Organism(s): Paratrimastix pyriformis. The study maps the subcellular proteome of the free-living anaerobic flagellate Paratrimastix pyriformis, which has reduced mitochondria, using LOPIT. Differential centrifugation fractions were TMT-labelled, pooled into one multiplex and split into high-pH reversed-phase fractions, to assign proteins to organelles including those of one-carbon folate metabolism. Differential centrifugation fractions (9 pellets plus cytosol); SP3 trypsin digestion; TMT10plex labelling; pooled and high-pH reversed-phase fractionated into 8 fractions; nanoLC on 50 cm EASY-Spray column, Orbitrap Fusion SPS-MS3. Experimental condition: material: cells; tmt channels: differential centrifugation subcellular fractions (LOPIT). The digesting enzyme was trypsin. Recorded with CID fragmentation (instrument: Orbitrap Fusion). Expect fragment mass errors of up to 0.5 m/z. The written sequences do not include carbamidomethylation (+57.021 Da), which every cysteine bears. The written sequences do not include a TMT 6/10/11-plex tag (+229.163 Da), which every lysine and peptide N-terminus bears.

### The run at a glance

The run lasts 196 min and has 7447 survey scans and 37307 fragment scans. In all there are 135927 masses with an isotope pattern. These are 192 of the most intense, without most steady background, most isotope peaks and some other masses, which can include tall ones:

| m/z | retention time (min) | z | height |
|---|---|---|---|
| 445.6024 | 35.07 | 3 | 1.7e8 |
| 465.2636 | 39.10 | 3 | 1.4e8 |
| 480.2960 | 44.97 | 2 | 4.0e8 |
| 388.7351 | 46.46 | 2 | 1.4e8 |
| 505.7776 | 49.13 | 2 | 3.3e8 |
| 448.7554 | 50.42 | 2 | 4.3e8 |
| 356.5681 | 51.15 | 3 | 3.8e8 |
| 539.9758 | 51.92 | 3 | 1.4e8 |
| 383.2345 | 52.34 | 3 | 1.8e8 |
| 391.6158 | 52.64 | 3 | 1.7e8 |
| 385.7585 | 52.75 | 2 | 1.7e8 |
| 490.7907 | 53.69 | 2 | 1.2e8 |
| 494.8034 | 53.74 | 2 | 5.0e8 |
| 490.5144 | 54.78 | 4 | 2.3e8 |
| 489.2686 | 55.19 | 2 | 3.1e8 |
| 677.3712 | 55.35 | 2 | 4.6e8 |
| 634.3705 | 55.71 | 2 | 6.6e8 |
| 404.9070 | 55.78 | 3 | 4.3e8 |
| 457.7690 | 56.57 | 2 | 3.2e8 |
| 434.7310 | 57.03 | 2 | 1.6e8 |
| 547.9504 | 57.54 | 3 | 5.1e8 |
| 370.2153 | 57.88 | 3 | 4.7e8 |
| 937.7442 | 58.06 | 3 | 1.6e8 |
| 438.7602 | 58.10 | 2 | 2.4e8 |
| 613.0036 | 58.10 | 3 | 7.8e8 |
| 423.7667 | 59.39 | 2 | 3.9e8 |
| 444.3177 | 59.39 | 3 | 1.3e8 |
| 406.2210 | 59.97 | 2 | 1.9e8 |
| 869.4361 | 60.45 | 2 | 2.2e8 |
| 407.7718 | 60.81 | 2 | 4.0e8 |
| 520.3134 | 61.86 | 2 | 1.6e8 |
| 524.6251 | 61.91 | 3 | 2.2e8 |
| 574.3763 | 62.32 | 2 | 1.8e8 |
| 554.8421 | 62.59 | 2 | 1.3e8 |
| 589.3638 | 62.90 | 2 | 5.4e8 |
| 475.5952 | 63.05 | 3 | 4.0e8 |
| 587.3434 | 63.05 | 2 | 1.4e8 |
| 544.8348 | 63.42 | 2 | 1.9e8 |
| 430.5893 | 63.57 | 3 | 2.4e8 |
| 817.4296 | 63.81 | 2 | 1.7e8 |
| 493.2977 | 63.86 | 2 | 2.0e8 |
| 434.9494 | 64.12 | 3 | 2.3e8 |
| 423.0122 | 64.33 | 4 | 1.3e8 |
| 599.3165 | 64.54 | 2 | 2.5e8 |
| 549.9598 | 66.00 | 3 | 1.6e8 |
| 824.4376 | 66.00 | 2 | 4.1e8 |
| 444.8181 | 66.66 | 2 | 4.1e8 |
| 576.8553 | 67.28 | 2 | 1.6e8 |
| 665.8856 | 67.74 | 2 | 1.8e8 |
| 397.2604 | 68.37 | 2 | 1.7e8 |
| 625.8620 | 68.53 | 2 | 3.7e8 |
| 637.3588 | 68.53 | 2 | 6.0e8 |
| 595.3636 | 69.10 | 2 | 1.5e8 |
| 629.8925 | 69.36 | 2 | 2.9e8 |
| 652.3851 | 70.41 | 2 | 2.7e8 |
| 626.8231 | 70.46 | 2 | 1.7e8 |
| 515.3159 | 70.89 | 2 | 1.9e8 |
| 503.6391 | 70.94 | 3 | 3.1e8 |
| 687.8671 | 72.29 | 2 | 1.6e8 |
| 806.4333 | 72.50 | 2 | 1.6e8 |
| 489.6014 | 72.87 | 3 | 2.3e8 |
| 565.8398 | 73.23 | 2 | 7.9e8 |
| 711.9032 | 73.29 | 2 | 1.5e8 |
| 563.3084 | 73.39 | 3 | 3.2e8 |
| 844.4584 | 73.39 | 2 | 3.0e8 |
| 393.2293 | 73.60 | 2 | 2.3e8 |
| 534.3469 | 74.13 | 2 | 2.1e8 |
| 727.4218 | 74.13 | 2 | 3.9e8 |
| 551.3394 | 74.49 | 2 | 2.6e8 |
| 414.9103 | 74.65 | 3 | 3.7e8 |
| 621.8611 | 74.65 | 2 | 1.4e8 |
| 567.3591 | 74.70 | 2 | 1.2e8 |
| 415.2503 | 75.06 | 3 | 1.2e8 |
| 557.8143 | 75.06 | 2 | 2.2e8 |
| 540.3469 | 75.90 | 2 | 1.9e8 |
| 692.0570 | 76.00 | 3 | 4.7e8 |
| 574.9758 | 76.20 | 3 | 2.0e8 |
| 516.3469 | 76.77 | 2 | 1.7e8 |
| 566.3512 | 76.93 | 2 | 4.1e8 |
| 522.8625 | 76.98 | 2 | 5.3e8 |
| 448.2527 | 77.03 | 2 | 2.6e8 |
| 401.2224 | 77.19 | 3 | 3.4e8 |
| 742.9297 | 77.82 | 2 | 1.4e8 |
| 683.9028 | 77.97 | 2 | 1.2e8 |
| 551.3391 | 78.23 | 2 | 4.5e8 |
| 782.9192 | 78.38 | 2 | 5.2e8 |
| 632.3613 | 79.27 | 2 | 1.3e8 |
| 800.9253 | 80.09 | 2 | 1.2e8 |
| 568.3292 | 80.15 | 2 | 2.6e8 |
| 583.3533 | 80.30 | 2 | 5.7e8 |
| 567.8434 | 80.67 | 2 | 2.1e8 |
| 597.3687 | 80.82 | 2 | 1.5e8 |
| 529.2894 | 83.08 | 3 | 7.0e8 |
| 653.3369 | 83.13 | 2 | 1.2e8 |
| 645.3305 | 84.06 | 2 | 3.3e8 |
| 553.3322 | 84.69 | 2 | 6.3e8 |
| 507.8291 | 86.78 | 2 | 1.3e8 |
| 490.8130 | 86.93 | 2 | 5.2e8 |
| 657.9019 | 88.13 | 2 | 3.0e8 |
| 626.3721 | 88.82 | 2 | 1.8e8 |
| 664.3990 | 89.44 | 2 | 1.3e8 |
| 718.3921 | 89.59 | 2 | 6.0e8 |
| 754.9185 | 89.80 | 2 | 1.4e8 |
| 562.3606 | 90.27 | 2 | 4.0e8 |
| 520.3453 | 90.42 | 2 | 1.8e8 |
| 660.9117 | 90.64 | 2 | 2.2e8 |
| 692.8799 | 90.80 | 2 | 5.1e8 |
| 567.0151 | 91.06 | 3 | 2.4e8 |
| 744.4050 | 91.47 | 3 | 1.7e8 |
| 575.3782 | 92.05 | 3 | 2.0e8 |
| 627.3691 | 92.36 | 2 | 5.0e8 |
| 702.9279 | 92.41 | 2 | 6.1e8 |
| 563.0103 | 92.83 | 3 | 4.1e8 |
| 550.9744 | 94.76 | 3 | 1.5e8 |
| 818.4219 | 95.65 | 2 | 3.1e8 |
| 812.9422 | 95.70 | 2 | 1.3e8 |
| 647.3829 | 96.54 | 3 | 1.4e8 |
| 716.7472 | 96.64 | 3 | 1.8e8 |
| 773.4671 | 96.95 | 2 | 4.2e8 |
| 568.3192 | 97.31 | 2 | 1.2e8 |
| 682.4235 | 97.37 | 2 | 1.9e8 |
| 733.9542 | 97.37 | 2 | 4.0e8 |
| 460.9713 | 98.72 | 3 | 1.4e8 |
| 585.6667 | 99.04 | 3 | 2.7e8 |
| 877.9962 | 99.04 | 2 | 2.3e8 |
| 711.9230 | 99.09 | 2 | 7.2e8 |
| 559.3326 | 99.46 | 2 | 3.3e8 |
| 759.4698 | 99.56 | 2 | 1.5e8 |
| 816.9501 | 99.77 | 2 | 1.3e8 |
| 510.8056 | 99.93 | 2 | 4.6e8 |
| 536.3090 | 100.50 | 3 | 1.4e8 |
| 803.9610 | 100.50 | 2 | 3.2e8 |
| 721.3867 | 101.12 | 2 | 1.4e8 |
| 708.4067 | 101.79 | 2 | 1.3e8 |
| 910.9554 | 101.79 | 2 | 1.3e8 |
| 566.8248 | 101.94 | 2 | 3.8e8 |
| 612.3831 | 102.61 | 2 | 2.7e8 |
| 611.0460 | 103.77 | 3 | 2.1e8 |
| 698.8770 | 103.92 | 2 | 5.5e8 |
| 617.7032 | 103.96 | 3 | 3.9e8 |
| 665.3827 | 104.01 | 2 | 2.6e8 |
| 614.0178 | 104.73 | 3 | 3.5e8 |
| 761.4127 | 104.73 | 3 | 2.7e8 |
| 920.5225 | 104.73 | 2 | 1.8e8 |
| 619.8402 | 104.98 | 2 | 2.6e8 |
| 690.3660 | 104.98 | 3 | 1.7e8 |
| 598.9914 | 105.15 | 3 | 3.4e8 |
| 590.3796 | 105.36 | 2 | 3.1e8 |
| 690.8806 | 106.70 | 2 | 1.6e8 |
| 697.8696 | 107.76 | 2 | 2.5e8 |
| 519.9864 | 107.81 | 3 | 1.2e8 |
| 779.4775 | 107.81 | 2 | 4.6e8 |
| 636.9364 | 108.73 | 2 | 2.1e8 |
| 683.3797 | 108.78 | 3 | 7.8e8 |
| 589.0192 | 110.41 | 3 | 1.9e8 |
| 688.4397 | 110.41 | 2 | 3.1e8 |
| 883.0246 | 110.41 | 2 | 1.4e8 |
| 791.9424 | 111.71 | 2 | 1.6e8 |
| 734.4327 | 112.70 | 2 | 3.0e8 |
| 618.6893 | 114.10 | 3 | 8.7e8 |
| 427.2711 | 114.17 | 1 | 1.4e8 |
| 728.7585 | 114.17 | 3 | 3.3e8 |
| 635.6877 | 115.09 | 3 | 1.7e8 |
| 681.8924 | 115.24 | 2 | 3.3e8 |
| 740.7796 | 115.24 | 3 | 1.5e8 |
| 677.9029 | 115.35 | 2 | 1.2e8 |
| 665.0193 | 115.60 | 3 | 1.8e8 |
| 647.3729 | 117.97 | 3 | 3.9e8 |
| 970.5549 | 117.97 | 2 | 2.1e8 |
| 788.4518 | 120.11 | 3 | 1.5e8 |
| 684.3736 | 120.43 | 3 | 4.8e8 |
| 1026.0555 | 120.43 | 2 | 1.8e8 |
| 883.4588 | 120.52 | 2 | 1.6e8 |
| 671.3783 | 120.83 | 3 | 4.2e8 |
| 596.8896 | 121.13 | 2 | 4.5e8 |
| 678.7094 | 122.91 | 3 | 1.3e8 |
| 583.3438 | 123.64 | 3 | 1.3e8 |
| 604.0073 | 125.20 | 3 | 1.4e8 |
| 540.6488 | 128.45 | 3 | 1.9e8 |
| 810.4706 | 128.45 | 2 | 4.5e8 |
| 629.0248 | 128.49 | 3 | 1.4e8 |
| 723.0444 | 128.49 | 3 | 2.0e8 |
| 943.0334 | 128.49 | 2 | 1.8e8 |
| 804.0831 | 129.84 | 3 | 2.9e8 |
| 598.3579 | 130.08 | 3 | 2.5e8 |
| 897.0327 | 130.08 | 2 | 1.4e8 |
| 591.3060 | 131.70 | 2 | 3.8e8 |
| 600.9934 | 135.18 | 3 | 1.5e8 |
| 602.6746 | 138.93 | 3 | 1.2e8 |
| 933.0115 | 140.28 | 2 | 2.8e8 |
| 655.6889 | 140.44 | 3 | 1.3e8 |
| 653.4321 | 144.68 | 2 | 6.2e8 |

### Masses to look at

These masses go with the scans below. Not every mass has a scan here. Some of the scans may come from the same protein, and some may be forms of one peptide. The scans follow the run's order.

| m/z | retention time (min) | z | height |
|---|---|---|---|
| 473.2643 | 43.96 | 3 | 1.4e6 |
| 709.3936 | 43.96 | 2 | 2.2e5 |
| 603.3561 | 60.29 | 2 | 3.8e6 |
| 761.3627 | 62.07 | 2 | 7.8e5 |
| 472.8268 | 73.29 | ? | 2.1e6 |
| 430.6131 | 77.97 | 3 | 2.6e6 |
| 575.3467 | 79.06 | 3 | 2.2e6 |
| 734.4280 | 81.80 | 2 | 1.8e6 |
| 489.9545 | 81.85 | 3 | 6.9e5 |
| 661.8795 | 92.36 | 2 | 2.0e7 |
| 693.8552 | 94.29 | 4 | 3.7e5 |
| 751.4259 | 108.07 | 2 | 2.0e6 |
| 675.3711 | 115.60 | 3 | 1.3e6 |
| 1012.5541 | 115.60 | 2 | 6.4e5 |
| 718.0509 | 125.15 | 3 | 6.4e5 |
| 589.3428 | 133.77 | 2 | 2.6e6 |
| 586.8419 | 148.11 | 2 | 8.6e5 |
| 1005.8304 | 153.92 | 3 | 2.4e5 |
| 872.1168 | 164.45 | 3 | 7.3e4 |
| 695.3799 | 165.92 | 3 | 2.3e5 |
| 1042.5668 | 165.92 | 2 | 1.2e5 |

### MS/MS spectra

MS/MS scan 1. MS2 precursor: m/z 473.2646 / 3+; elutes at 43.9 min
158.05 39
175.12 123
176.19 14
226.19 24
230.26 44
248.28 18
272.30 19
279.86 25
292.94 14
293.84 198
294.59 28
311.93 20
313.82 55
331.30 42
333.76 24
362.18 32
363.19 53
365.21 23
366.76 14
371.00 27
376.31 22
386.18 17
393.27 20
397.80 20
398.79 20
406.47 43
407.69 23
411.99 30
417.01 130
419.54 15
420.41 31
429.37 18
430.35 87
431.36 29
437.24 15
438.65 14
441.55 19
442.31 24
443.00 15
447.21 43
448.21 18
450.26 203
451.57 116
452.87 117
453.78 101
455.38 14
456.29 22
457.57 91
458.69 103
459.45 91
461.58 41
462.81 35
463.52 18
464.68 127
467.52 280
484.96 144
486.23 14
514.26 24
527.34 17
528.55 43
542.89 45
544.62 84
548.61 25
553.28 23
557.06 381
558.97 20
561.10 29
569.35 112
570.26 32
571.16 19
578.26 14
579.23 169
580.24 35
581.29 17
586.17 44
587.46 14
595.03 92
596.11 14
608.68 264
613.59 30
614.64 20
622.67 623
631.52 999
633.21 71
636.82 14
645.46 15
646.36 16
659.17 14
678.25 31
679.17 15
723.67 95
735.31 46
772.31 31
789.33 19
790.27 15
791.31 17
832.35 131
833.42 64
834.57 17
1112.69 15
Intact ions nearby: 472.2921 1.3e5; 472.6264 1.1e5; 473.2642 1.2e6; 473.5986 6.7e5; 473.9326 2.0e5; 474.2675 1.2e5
Candidates:
#1 TVRPGVESGMR	0.99
Protein: MAP/microtubule affinity-regulating kinase 3 (PAPYR_3677, A0ABQ8UQG4)
Assigned peaks: 158.05 is y(1)-NH3 | 175.12 is y(1) | 293.84 is b(3)²⁺ | 331.30 is b(1) | 363.19 is y(3) | 417.01 is y(8)²⁺ | 420.41 is b(6)²⁺ | 430.35 is b(2) | 431.36 is b(2) iso1 | 450.26 is y(4) | 467.52 is p-H2O³⁺ | 484.96 is b(7)²⁺ | 528.55 is b(8)²⁺ | 544.62 is y(10)²⁺ | 557.06 is b(9)²⁺ | 569.35 is b(3)-NH3 | 570.26 is b(3)-NH3 iso1 | 579.23 is y(5) | 580.24 is y(5) iso1 | 622.67 is b(10)²⁺ | 678.25 is y(6) | 679.17 is y(6) iso1 | 735.31 is y(7) | 832.35 is y(8) | 833.42 is y(8) iso1

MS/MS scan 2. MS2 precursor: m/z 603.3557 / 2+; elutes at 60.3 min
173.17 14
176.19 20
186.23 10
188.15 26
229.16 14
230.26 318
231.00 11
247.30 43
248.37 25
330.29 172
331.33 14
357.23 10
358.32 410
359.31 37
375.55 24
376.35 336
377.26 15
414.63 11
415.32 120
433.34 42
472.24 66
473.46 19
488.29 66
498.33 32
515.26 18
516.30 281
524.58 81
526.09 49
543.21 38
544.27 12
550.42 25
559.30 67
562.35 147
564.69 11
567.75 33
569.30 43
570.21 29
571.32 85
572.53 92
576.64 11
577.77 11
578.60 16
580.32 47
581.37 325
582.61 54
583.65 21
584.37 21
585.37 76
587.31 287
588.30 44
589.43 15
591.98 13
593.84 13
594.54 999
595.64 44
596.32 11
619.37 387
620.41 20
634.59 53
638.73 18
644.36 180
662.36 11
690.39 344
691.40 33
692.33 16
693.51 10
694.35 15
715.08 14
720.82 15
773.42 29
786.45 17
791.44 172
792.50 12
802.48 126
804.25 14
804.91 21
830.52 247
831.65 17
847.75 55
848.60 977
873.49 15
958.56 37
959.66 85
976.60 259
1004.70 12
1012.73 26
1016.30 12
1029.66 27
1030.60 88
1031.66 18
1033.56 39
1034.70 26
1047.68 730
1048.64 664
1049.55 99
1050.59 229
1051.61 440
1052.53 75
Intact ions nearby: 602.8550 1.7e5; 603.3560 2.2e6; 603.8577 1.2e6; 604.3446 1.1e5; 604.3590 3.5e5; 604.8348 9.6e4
Candidates:
#1 QGTAGWK	0.99
Protein: 7-dehydrocholesterol reductase (PAPYR_1537, A0ABQ8UTK4)
Assigned peaks: 330.29 is a(1) | 358.32 is b(1) | 376.35 is y(1) | 377.26 is y(1) iso1 | 415.32 is b(2) | 488.29 is a(3) | 498.33 is b(3)-H2O | 516.30 is b(3) | 559.30 is a(4) | 562.35 is y(2) | 569.30 is b(4)-H2O | 587.31 is b(4) | 588.30 is b(4) iso1 | 594.54 is p-H2O²⁺ | 619.37 is y(3) | 620.41 is y(3) iso1 | 644.36 is b(5) | 690.39 is y(4) | 691.40 is y(4) iso1 | 773.42 is y(5)-H2O | 791.44 is y(5) | 792.50 is y(5) iso1 | 802.48 is a(6) | 830.52 is b(6) or y(6)-H2O | 848.60 is y(6)

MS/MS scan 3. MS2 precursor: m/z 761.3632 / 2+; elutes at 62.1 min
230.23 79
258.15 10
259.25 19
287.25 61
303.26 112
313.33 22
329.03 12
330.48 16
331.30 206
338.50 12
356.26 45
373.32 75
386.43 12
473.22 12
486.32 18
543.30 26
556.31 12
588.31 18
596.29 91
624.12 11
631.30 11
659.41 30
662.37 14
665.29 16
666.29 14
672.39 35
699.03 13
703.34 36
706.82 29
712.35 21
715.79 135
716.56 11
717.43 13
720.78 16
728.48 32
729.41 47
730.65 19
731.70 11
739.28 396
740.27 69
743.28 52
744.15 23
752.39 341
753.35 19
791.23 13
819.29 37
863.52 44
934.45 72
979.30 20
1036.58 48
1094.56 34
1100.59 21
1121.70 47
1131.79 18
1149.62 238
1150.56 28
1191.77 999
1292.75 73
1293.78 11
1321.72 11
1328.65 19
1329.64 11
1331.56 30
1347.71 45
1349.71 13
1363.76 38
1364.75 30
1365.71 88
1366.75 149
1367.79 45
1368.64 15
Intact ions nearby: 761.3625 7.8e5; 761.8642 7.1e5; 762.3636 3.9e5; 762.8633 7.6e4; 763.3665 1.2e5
Candidates:
#1 TPCACCGLPTR	0.99
Protein: F-box domain-containing protein (PAPYR_1809, A0ABQ8UY73)
Assigned peaks: 303.26 is a(1) | 331.30 is b(1) | 356.26 is y(3)-NH3 | 373.32 is y(3) | 543.30 is y(5) | 596.29 is y(10)²⁺ | 659.41 is b(4) | 703.34 is y(6) | 752.39 is p-H2O²⁺ | 863.52 is y(7) | 934.45 is y(8) | 1036.58 is b(7) | 1094.56 is y(9) | 1121.70 is a(8) | 1149.62 is b(8) | 1150.56 is b(8) iso1 | 1191.77 is y(10) | 1347.71 is b(10)

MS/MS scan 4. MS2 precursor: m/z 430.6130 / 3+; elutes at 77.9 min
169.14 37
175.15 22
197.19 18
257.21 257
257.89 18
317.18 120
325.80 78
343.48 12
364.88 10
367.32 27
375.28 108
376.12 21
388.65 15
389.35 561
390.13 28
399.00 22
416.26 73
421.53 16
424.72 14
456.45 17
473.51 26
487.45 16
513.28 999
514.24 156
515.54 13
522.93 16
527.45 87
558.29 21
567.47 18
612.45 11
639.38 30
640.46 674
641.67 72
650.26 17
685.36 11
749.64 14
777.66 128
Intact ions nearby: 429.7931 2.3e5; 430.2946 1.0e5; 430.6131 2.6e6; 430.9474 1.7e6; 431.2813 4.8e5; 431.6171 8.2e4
Candidates:
#1 LIALHPVAAR	0.99
Protein: Intraflagellar transport protein 122 homolog (PAPYR_6413, A0ABQ8UJX9)
Assigned peaks: 175.15 is y(1) | 257.21 is y(5)²⁺ | 317.18 is y(3) | 325.80 is y(6)²⁺ | 389.35 is b(5)²⁺ | 416.26 is y(4) | 513.28 is y(5) | 514.24 is y(5) iso1 | 527.45 is b(3) | 558.29 is b(9)²⁺ | 640.46 is b(4) | 777.66 is b(5)

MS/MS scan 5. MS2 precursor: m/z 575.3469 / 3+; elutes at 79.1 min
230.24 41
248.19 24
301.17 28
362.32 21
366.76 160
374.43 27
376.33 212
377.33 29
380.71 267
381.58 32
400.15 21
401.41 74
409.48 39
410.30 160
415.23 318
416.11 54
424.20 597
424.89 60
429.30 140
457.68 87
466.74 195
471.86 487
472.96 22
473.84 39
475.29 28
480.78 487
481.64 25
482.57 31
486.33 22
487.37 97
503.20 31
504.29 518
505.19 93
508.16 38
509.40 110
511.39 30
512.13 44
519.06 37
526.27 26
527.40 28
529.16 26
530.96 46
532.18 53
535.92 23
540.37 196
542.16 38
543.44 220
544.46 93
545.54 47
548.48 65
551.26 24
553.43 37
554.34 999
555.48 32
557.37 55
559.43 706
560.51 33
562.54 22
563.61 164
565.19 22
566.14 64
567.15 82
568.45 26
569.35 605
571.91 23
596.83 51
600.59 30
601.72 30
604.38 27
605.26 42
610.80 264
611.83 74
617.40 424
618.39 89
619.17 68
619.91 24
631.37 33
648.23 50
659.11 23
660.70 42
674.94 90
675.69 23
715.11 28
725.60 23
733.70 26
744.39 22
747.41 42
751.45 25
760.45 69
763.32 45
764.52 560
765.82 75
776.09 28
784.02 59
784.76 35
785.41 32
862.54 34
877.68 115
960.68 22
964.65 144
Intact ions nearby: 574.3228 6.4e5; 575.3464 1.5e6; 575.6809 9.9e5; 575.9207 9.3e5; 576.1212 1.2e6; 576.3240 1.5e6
Candidates:
#1 AQPPHSIFIQK	0.99
Protein: Intraflagellar transport protein 122 homolog (PAPYR_6413, A0ABQ8UJX9)
Assigned peaks: 301.17 is b(1) | 376.33 is y(1) | 377.33 is y(1) iso1 | 380.71 is b(5)²⁺ | 415.23 is b(6)-H2O²⁺ | 424.20 is b(6)²⁺ | 429.30 is b(2) | 471.86 is b(7)-H2O²⁺ | 480.78 is b(7)²⁺ | 487.37 is y(2)-NH3 | 504.29 is y(2) | 505.19 is y(2) iso1 | 509.40 is b(3)-NH3 | 526.27 is b(3) | 554.34 is b(8)²⁺ | 569.35 is p-H2O³⁺ | 610.80 is b(9)²⁺ | 617.40 is y(3) | 618.39 is y(3) iso1 | 674.94 is b(10)²⁺ | 760.45 is b(5) | 764.52 is y(4) | 877.68 is y(5) | 964.65 is y(6)

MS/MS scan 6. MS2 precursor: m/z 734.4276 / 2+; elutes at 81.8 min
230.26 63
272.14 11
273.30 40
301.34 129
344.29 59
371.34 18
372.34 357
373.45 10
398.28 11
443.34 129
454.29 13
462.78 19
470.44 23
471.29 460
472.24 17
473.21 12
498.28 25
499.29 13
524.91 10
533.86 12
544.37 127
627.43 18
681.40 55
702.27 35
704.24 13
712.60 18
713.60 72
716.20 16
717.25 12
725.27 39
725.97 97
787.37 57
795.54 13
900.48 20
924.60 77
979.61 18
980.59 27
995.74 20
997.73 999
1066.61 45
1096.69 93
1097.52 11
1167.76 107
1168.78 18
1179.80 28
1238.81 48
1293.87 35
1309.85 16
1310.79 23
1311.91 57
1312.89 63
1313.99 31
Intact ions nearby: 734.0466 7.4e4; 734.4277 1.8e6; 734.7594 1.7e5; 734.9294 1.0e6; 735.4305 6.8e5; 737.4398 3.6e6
Candidates:
#1 AAVPLGGEAAINR	0.99
Protein: F-box domain-containing protein (PAPYR_1809, A0ABQ8UY73)
Assigned peaks: 273.30 is a(1) | 301.34 is b(1) | 344.29 is a(2) | 372.34 is b(2) | 373.45 is b(2) iso1 | 443.34 is a(3) | 471.29 is b(3) | 472.24 is b(3) iso1 | 544.37 is y(5) | 681.40 is b(5) | 713.60 is y(7)-NH3 | 787.37 is y(8) | 795.54 is b(7) | 900.48 is y(9) | 924.60 is b(8) | 980.59 is y(10)-NH3 | 995.74 is b(9) | 997.73 is y(10) | 1066.61 is b(10) | 1096.69 is y(11) | 1097.52 is y(11) iso1 | 1167.76 is y(12) | 1168.78 is y(12) iso1 | 1179.80 is b(11) | 1293.87 is b(12)

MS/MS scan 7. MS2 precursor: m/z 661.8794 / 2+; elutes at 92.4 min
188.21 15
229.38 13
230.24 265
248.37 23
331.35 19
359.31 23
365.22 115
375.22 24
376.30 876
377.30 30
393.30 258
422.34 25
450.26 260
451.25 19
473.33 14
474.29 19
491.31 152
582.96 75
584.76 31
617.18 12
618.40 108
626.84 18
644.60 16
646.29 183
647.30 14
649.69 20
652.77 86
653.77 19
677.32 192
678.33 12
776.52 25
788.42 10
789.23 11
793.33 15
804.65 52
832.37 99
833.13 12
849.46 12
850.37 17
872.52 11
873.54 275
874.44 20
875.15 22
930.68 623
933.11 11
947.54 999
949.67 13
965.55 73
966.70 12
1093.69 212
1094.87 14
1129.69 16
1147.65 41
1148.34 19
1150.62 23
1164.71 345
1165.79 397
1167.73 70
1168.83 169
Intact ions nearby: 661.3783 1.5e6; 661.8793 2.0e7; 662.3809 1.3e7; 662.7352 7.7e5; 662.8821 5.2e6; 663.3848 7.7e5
Candidates:
#1 YGPVWDK	0.99
Protein: 7-dehydrocholesterol reductase (PAPYR_1537, A0ABQ8UTK4)
Assigned peaks: 359.31 is y(1)-NH3 | 365.22 is a(1) | 376.30 is y(1) | 377.30 is y(1) iso1 | 393.30 is b(1) | 422.34 is a(2) | 450.26 is b(2) | 451.25 is b(2) iso1 | 491.31 is y(2) | 618.40 is a(4) | 646.29 is b(4) | 647.30 is b(4) iso1 | 652.77 is p-H2O²⁺ | 677.32 is y(3) | 678.33 is y(3) iso1 | 776.52 is y(4) | 832.37 is b(5) | 873.54 is y(5) | 874.44 is y(5) iso1 | 930.68 is y(6) | 947.54 is b(6)

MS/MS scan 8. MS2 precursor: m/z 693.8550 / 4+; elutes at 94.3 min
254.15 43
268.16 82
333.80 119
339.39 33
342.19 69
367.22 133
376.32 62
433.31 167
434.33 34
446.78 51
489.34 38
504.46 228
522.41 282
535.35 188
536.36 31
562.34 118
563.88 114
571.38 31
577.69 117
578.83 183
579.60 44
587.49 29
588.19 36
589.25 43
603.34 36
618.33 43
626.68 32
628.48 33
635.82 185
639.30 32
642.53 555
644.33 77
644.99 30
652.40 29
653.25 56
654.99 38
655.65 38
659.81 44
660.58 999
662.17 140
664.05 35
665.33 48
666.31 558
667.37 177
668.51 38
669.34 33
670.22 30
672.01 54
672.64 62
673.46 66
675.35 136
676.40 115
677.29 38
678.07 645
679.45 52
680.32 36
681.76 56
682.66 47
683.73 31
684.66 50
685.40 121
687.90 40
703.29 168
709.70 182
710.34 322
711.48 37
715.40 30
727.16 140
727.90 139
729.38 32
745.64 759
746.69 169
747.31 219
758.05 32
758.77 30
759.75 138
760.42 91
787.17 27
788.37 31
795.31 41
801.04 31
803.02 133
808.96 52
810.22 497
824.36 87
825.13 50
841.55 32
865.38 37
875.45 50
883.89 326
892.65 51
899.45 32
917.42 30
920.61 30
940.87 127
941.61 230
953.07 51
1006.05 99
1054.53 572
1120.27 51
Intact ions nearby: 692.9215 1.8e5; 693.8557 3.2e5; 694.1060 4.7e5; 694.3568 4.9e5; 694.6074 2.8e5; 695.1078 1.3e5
Candidates:
#1 HPAMPEDFEAVYLPTTNRPTTR	0.99
Protein: F-box domain-containing protein (PAPYR_1809, A0ABQ8UY73)
Assigned peaks: 268.16 is b(3)²⁺ | 333.80 is b(4)²⁺ | 367.22 is b(1) | 504.46 is b(7)²⁺ | 522.41 is y(9)²⁺ | 535.35 is b(3) | 536.36 is b(3) iso1 | 577.69 is b(8)²⁺ | 578.83 is y(10)²⁺ | 642.53 is b(9)²⁺ | 660.58 is y(11)²⁺ | 666.31 is b(4) | 667.37 is b(4) iso1 | 678.07 is b(10)²⁺ | 703.29 is y(18)³⁺ | 710.34 is y(12)²⁺ | 745.64 is y(13)²⁺ | 803.02 is y(21)³⁺ | 810.22 is y(14)²⁺ | 883.89 is y(15)²⁺ | 940.87 is y(16)²⁺

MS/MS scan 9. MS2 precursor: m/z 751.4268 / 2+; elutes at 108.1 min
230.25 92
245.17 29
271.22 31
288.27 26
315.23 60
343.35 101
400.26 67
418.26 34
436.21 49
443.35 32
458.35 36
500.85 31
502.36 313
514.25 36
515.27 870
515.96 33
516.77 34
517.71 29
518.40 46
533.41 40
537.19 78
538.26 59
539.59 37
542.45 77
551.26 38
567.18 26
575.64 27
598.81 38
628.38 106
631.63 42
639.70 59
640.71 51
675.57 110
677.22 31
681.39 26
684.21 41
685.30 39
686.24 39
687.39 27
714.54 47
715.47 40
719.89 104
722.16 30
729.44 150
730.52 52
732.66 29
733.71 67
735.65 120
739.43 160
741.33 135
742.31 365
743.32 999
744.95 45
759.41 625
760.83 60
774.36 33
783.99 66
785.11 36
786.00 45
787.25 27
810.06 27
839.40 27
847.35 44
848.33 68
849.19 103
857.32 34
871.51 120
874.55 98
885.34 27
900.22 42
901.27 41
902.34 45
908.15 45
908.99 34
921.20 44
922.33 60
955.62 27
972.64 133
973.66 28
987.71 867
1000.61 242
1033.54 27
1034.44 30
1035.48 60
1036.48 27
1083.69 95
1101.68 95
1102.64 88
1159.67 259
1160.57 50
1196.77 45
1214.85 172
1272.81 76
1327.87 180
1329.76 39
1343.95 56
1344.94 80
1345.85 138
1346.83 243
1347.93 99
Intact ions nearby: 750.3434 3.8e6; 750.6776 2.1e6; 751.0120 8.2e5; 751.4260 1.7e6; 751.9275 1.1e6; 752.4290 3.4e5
Candidates:
#1 LGDIDQETLIR	0.99
Protein: F-box domain-containing protein (PAPYR_1809, A0ABQ8UY73)
Assigned peaks: 271.22 is y(2)-NH3 | 288.27 is y(2) | 343.35 is b(1) | 400.26 is b(2) | 502.36 is y(4) | 515.27 is b(3) | 628.38 is b(4) | 742.31 is p-H2O²⁺ | 759.41 is y(6) | 871.51 is b(6) | 874.55 is y(7) | 972.64 is a(7) | 987.71 is y(8) | 1000.61 is b(7) | 1083.69 is b(8)-H2O | 1101.68 is b(8) | 1159.67 is y(10) | 1160.57 is y(10) iso1 | 1196.77 is b(9)-H2O | 1214.85 is b(9) | 1327.87 is b(10)

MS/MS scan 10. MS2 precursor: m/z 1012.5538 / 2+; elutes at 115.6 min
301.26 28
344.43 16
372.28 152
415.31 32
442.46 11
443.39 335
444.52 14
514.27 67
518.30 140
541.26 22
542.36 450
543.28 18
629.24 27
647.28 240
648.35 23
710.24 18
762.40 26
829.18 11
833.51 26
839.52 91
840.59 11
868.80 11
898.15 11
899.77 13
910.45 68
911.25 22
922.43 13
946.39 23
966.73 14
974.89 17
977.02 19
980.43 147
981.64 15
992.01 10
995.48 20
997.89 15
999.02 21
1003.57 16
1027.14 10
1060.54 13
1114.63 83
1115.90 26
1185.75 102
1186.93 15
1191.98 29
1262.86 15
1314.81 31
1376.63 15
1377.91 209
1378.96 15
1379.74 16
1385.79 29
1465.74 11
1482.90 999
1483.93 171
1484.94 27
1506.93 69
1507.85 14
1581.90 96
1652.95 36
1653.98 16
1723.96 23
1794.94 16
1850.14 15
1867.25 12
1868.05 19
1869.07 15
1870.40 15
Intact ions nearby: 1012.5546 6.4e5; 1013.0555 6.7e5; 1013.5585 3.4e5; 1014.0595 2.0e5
Candidates:
#1 AAAVPAEAPALADEPVFR	0.99
Protein: MAP/microtubule affinity-regulating kinase 3 (PAPYR_3677, A0ABQ8UQG4)
Assigned peaks: 301.26 is b(1) | 372.28 is b(2) | 415.31 is a(3) | 443.39 is b(3) | 444.52 is b(3) iso1 | 514.27 is a(4) | 518.30 is y(4) | 542.36 is b(4) | 543.28 is b(4) iso1 | 629.24 is y(5)-H2O | 647.28 is y(5) | 648.35 is y(5) iso1 | 762.40 is y(6) | 833.51 is y(7) | 839.52 is b(7) | 840.59 is b(7) iso1 | 910.45 is b(8) | 911.25 is b(8) iso1 | 946.39 is y(8) | 1114.63 is y(10) | 1185.75 is y(11) | 1186.93 is y(11) iso1 | 1191.98 is b(11) | 1314.81 is y(12) | 1377.91 is b(13) | 1378.96 is b(13) iso1 | 1385.79 is y(13) | 1482.90 is y(14) | 1483.93 is y(14) iso1 | 1506.93 is b(14) | 1507.85 is b(14) iso1 | 1581.90 is y(15) | 1652.95 is y(16) | 1653.98 is y(16) iso1 | 1723.96 is y(17)

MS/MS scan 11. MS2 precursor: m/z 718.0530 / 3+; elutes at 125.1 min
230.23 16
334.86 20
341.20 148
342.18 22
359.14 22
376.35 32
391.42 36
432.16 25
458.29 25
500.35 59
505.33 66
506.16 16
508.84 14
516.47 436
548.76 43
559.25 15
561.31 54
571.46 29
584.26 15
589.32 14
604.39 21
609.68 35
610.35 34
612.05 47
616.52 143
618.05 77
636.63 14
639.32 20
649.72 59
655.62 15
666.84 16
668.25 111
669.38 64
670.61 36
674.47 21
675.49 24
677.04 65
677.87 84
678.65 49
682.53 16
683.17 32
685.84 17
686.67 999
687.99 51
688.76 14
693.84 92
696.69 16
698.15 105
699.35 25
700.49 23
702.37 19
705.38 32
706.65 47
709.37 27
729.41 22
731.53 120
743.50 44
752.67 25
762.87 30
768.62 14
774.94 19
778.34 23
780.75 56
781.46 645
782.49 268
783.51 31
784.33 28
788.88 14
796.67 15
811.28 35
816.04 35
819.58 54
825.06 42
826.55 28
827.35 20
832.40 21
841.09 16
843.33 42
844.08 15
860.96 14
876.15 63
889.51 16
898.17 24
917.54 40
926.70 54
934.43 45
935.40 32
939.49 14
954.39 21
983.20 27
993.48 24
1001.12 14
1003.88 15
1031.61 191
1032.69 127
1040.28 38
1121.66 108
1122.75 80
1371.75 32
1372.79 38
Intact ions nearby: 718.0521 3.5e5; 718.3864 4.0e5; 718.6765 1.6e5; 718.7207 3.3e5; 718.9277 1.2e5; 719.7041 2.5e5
Candidates:
#1 QAAPALPDQPPYLEWAR	0.99
Protein: F-box domain-containing protein (PAPYR_1809, A0ABQ8UY73)
Assigned peaks: 500.35 is b(3) | 516.47 is y(8)²⁺ | 668.25 is b(5) | 674.47 is y(5) | 686.67 is y(11)²⁺ | 778.34 is y(13)²⁺ | 781.46 is b(6) | 782.49 is b(6) iso1 | 898.17 is y(16)²⁺ | 934.43 is y(7) | 935.40 is y(7) iso1 | 1031.61 is y(8) | 1032.69 is y(8) iso1 | 1121.66 is b(9) | 1122.75 is b(9) iso1 | 1371.75 is y(11)

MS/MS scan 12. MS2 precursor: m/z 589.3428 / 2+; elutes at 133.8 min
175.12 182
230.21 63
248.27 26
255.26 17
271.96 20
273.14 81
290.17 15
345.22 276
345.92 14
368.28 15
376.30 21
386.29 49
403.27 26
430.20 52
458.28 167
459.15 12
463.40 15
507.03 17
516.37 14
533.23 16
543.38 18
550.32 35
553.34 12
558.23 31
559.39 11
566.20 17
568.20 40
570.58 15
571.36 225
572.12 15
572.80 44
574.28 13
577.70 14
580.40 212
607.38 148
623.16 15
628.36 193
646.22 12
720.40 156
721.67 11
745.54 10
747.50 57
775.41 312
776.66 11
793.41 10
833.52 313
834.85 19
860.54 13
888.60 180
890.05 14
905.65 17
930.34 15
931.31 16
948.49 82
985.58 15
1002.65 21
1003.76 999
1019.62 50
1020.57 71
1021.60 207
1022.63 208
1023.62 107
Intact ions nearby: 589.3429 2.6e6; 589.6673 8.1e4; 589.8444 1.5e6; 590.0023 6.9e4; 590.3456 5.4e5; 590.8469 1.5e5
Candidates:
#1 DLLGFLDR	0.99
Protein: F-box domain-containing protein (PAPYR_1809, A0ABQ8UY73)
Assigned peaks: 175.12 is y(1) | 273.14 is y(2)-NH3 | 345.22 is b(1) | 386.29 is y(3)-NH3 | 403.27 is y(3) | 430.20 is a(2) | 458.28 is b(2) | 459.15 is b(2) iso1 | 550.32 is y(4) | 571.36 is b(3) | 580.40 is p-H2O²⁺ | 607.38 is y(5) | 628.36 is b(4) | 720.40 is y(6) | 747.50 is a(5) | 775.41 is b(5) | 833.52 is y(7) | 888.60 is b(6) | 1003.76 is b(7)

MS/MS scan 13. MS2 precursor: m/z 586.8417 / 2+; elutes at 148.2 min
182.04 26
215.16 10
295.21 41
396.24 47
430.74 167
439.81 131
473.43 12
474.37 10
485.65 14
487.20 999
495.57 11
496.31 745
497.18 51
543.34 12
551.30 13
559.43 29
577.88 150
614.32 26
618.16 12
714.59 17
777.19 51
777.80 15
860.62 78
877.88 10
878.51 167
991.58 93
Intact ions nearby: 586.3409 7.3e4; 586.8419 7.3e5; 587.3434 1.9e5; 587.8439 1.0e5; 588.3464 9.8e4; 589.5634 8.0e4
Candidates:
#1 LSLAYTLY	0.99
Protein: Intraflagellar transport protein 122 homolog (PAPYR_6413, A0ABQ8UJX9)
Assigned peaks: 182.04 is y(1) | 295.21 is y(2) | 396.24 is y(3) | 543.34 is b(3) | 559.43 is y(4) | 577.88 is p-H2O²⁺ | 614.32 is b(4) | 860.62 is b(6)-H2O | 878.51 is b(6) | 991.58 is b(7)

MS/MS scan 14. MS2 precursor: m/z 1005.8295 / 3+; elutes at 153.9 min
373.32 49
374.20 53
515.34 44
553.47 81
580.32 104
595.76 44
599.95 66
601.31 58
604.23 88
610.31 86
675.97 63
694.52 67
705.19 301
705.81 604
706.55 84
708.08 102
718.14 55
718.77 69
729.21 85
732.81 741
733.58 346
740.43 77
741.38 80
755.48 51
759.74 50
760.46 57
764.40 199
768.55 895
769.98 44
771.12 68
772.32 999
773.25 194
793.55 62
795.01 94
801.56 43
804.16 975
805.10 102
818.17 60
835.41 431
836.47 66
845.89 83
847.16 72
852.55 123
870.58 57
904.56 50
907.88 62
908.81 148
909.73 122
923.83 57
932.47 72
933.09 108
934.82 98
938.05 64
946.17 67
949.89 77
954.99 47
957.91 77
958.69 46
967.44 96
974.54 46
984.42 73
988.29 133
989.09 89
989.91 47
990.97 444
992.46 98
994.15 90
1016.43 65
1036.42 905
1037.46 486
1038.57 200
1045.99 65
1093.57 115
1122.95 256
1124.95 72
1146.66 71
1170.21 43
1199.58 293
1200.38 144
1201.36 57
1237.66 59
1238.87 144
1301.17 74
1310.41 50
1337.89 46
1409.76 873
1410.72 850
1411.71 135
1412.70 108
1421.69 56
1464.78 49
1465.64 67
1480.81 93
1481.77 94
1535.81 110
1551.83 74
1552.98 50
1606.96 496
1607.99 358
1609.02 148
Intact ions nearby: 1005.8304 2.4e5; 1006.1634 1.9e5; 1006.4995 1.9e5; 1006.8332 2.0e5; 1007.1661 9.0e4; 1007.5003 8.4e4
Candidates:
#1 GMGEPAPGPTLNLAAPLYPACWDMTR	0.90
Protein: F-box domain-containing protein (PAPYR_1809, A0ABQ8UY73)
Assigned peaks: 604.23 is b(4) | 732.81 is b(13)²⁺ | 768.55 is b(14)²⁺ | 772.32 is b(6) | 773.25 is b(6) iso1 | 795.01 is b(15)-H2O²⁺ | 804.16 is b(15)²⁺ | 852.55 is b(16)²⁺ | 988.29 is y(17)-H2O²⁺ | 990.97 is b(18)²⁺ | 1036.42 is y(8) | 1037.46 is y(8) iso1 | 1122.95 is y(20)²⁺ | 1199.58 is y(9) | 1237.66 is b(11) | 1238.87 is b(22)-H2O²⁺ | 1409.76 is y(11) | 1410.72 is y(11) iso1 | 1464.78 is b(13) | 1480.81 is y(12) | 1481.77 is y(12) iso1 | 1535.81 is b(14) | 1551.83 is y(13) | 1552.98 is y(13) iso1 | 1606.96 is b(15) | 1607.99 is b(15) iso1

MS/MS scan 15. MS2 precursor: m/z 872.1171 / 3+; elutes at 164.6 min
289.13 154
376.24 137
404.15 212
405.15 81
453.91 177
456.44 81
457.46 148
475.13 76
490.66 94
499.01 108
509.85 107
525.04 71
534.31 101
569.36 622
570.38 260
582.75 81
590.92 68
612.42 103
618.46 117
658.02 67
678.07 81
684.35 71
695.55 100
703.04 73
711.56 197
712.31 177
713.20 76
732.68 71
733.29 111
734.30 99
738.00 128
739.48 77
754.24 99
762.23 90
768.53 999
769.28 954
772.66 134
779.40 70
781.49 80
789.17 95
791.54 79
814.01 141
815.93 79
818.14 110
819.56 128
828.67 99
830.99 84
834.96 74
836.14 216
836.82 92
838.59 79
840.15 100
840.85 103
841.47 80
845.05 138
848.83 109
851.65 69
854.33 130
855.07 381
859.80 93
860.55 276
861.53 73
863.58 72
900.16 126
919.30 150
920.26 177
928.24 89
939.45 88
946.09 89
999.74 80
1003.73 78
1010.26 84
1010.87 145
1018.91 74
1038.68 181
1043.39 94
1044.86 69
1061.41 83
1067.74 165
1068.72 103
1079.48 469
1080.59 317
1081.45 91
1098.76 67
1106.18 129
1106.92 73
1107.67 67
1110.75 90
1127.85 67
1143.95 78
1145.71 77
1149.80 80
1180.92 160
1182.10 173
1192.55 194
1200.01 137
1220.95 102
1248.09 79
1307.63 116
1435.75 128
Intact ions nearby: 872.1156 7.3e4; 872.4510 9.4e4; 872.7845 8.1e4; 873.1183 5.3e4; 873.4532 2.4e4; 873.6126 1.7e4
Candidates:
#1 LLIPLCGAIQNICWDDVDNR	0.99
Protein: Uncharacterized protein (PAPYR_4230, A0ABQ8USV1)
Assigned peaks: 289.13 is y(2) | 404.15 is y(3) | 405.15 is y(3) iso1 | 456.44 is b(2) | 569.36 is b(3) | 570.38 is b(3) iso1 | 618.46 is y(5) | 703.04 is b(11)-H2O²⁺ | 733.29 is y(6) | 768.53 is b(12)²⁺ | 779.40 is b(5) | 838.59 is y(14)²⁺ | 848.83 is b(13)²⁺ | 919.30 is y(7) | 939.45 is b(6) | 1061.41 is y(8)-H2O | 1067.74 is b(8) | 1068.72 is b(8) iso1 | 1079.48 is y(8) | 1080.59 is y(8) iso1 | 1106.18 is b(17)²⁺ | 1180.92 is b(9) | 1192.55 is y(9) | 1220.95 is b(19)²⁺

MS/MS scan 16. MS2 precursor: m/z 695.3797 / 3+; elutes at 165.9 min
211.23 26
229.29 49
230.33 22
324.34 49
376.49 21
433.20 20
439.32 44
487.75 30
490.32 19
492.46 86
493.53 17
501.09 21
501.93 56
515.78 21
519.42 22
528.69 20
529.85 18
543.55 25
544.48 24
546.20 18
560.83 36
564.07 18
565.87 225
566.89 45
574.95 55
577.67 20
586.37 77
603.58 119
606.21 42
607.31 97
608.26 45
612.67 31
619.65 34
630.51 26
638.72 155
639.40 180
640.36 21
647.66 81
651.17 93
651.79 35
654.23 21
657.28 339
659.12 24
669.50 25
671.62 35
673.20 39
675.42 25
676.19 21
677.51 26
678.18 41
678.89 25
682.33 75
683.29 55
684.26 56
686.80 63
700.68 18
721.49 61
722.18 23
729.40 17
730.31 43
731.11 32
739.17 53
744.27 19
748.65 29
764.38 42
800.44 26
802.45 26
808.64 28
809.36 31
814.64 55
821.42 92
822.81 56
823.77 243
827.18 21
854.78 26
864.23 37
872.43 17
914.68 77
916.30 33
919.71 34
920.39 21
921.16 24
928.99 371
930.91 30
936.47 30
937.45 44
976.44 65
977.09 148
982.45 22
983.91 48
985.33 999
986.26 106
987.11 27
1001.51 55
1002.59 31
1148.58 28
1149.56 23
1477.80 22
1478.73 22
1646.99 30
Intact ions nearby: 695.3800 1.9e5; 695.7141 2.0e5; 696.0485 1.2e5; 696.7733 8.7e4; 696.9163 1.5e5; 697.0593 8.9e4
Candidates:
#1 LGDAISQSFGASNPAPLLP	0.90
Protein: Intraflagellar transport protein 122 homolog (PAPYR_6413, A0ABQ8UJX9)
Assigned peaks: 229.29 is y(2) | 439.32 is y(4) | 492.46 is y(5)-H2O | 493.53 is y(5)-H2O iso1 | 565.87 is b(9)-H2O²⁺ | 574.95 is b(9)²⁺ | 586.37 is b(4) | 603.58 is b(10)²⁺ | 607.31 is y(6) | 608.26 is y(6) iso1 | 638.72 is b(11)²⁺ | 657.28 is b(18)³⁺ | 721.49 is y(7) | 808.64 is y(8) | 823.77 is b(15)²⁺ | 914.68 is b(7) | 928.99 is b(17)²⁺ | 936.47 is y(10) | 985.33 is b(18)²⁺ | 1001.51 is b(8) | 1002.59 is b(8) iso1 | 1148.58 is b(9) | 1149.56 is b(9) iso1 | 1477.80 is b(13) | 1478.73 is b(13) iso1

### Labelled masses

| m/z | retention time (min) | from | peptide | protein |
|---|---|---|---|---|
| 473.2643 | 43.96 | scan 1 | TVRPGVESGMR | MAP/microtubule affinity-regulating kinase 3 (A0ABQ8UQG4) |
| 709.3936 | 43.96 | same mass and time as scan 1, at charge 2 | TVRPGVESGMR | MAP/microtubule affinity-regulating kinase 3 (A0ABQ8UQG4) |
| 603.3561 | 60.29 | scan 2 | QGTAGWK | 7-dehydrocholesterol reductase (A0ABQ8UTK4) |
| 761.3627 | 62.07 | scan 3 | TPCACCGLPTR | F-box domain-containing protein (A0ABQ8UY73) |
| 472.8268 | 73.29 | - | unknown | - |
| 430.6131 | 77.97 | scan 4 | LIALHPVAAR | Intraflagellar transport protein 122 homolog (A0ABQ8UJX9) |
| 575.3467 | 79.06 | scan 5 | AQPPHSIFIQK | Intraflagellar transport protein 122 homolog (A0ABQ8UJX9) |
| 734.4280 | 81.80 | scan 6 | AAVPLGGEAAINR | F-box domain-containing protein (A0ABQ8UY73) |
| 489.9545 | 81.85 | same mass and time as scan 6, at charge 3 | AAVPLGGEAAINR | F-box domain-containing protein (A0ABQ8UY73) |
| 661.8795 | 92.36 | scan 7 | YGPVWDK | 7-dehydrocholesterol reductase (A0ABQ8UTK4) |
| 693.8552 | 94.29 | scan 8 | HPAMPEDFEAVYLPTTNRPTTR | F-box domain-containing protein (A0ABQ8UY73) |
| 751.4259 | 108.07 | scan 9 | LGDIDQETLIR | F-box domain-containing protein (A0ABQ8UY73) |
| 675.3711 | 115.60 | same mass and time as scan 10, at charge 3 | AAAVPAEAPALADEPVFR | MAP/microtubule affinity-regulating kinase 3 (A0ABQ8UQG4) |
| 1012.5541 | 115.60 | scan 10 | AAAVPAEAPALADEPVFR | MAP/microtubule affinity-regulating kinase 3 (A0ABQ8UQG4) |
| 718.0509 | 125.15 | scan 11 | QAAPALPDQPPYLEWAR | F-box domain-containing protein (A0ABQ8UY73) |
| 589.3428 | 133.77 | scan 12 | DLLGFLDR | F-box domain-containing protein (A0ABQ8UY73) |
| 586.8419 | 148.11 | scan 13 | LSLAYTLY | Intraflagellar transport protein 122 homolog (A0ABQ8UJX9) |
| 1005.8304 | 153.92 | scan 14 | GMGEPAPGPTLNLAAPLYPACWDMTR | F-box domain-containing protein (A0ABQ8UY73) |
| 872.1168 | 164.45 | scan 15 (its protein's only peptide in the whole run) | LLIPLCGAIQNICWDDVDNR | Uncharacterized protein (A0ABQ8USV1) (rests on one peptide) |
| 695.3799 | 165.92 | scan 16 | LGDAISQSFGASNPAPLLP | Intraflagellar transport protein 122 homolog (A0ABQ8UJX9) |
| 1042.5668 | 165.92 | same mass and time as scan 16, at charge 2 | LGDAISQSFGASNPAPLLP | Intraflagellar transport protein 122 homolog (A0ABQ8UJX9) |

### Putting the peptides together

- Scans 1 and 10: 2 peptides of MAP/microtubule affinity-regulating kinase 3 (PAPYR_3677, A0ABQ8UQG4). These scans cover residues 283-300 and 394-404 of its 441 residues.
- Scans 2 and 7: 2 peptides of 7-dehydrocholesterol reductase (PAPYR_1537, A0ABQ8UTK4). These scans cover residues 14-20 and 426-432 of its 446 residues.
- Scans 3, 6, 8, 9, 11, 12 and 14: 7 peptides of F-box domain-containing protein (PAPYR_1809, A0ABQ8UY73). These scans cover residues 155-173, 192-204, 317-342, 597-613, 623-644 and 719-729 of its 1918 residues.
- Scans 4, 5, 13 and 16: 4 peptides of Intraflagellar transport protein 122 homolog (PAPYR_6413, A0ABQ8UJX9). These scans cover residues 1158-1165, 1312-1321, 1413-1423 and 1477-1495 of its 1495 residues.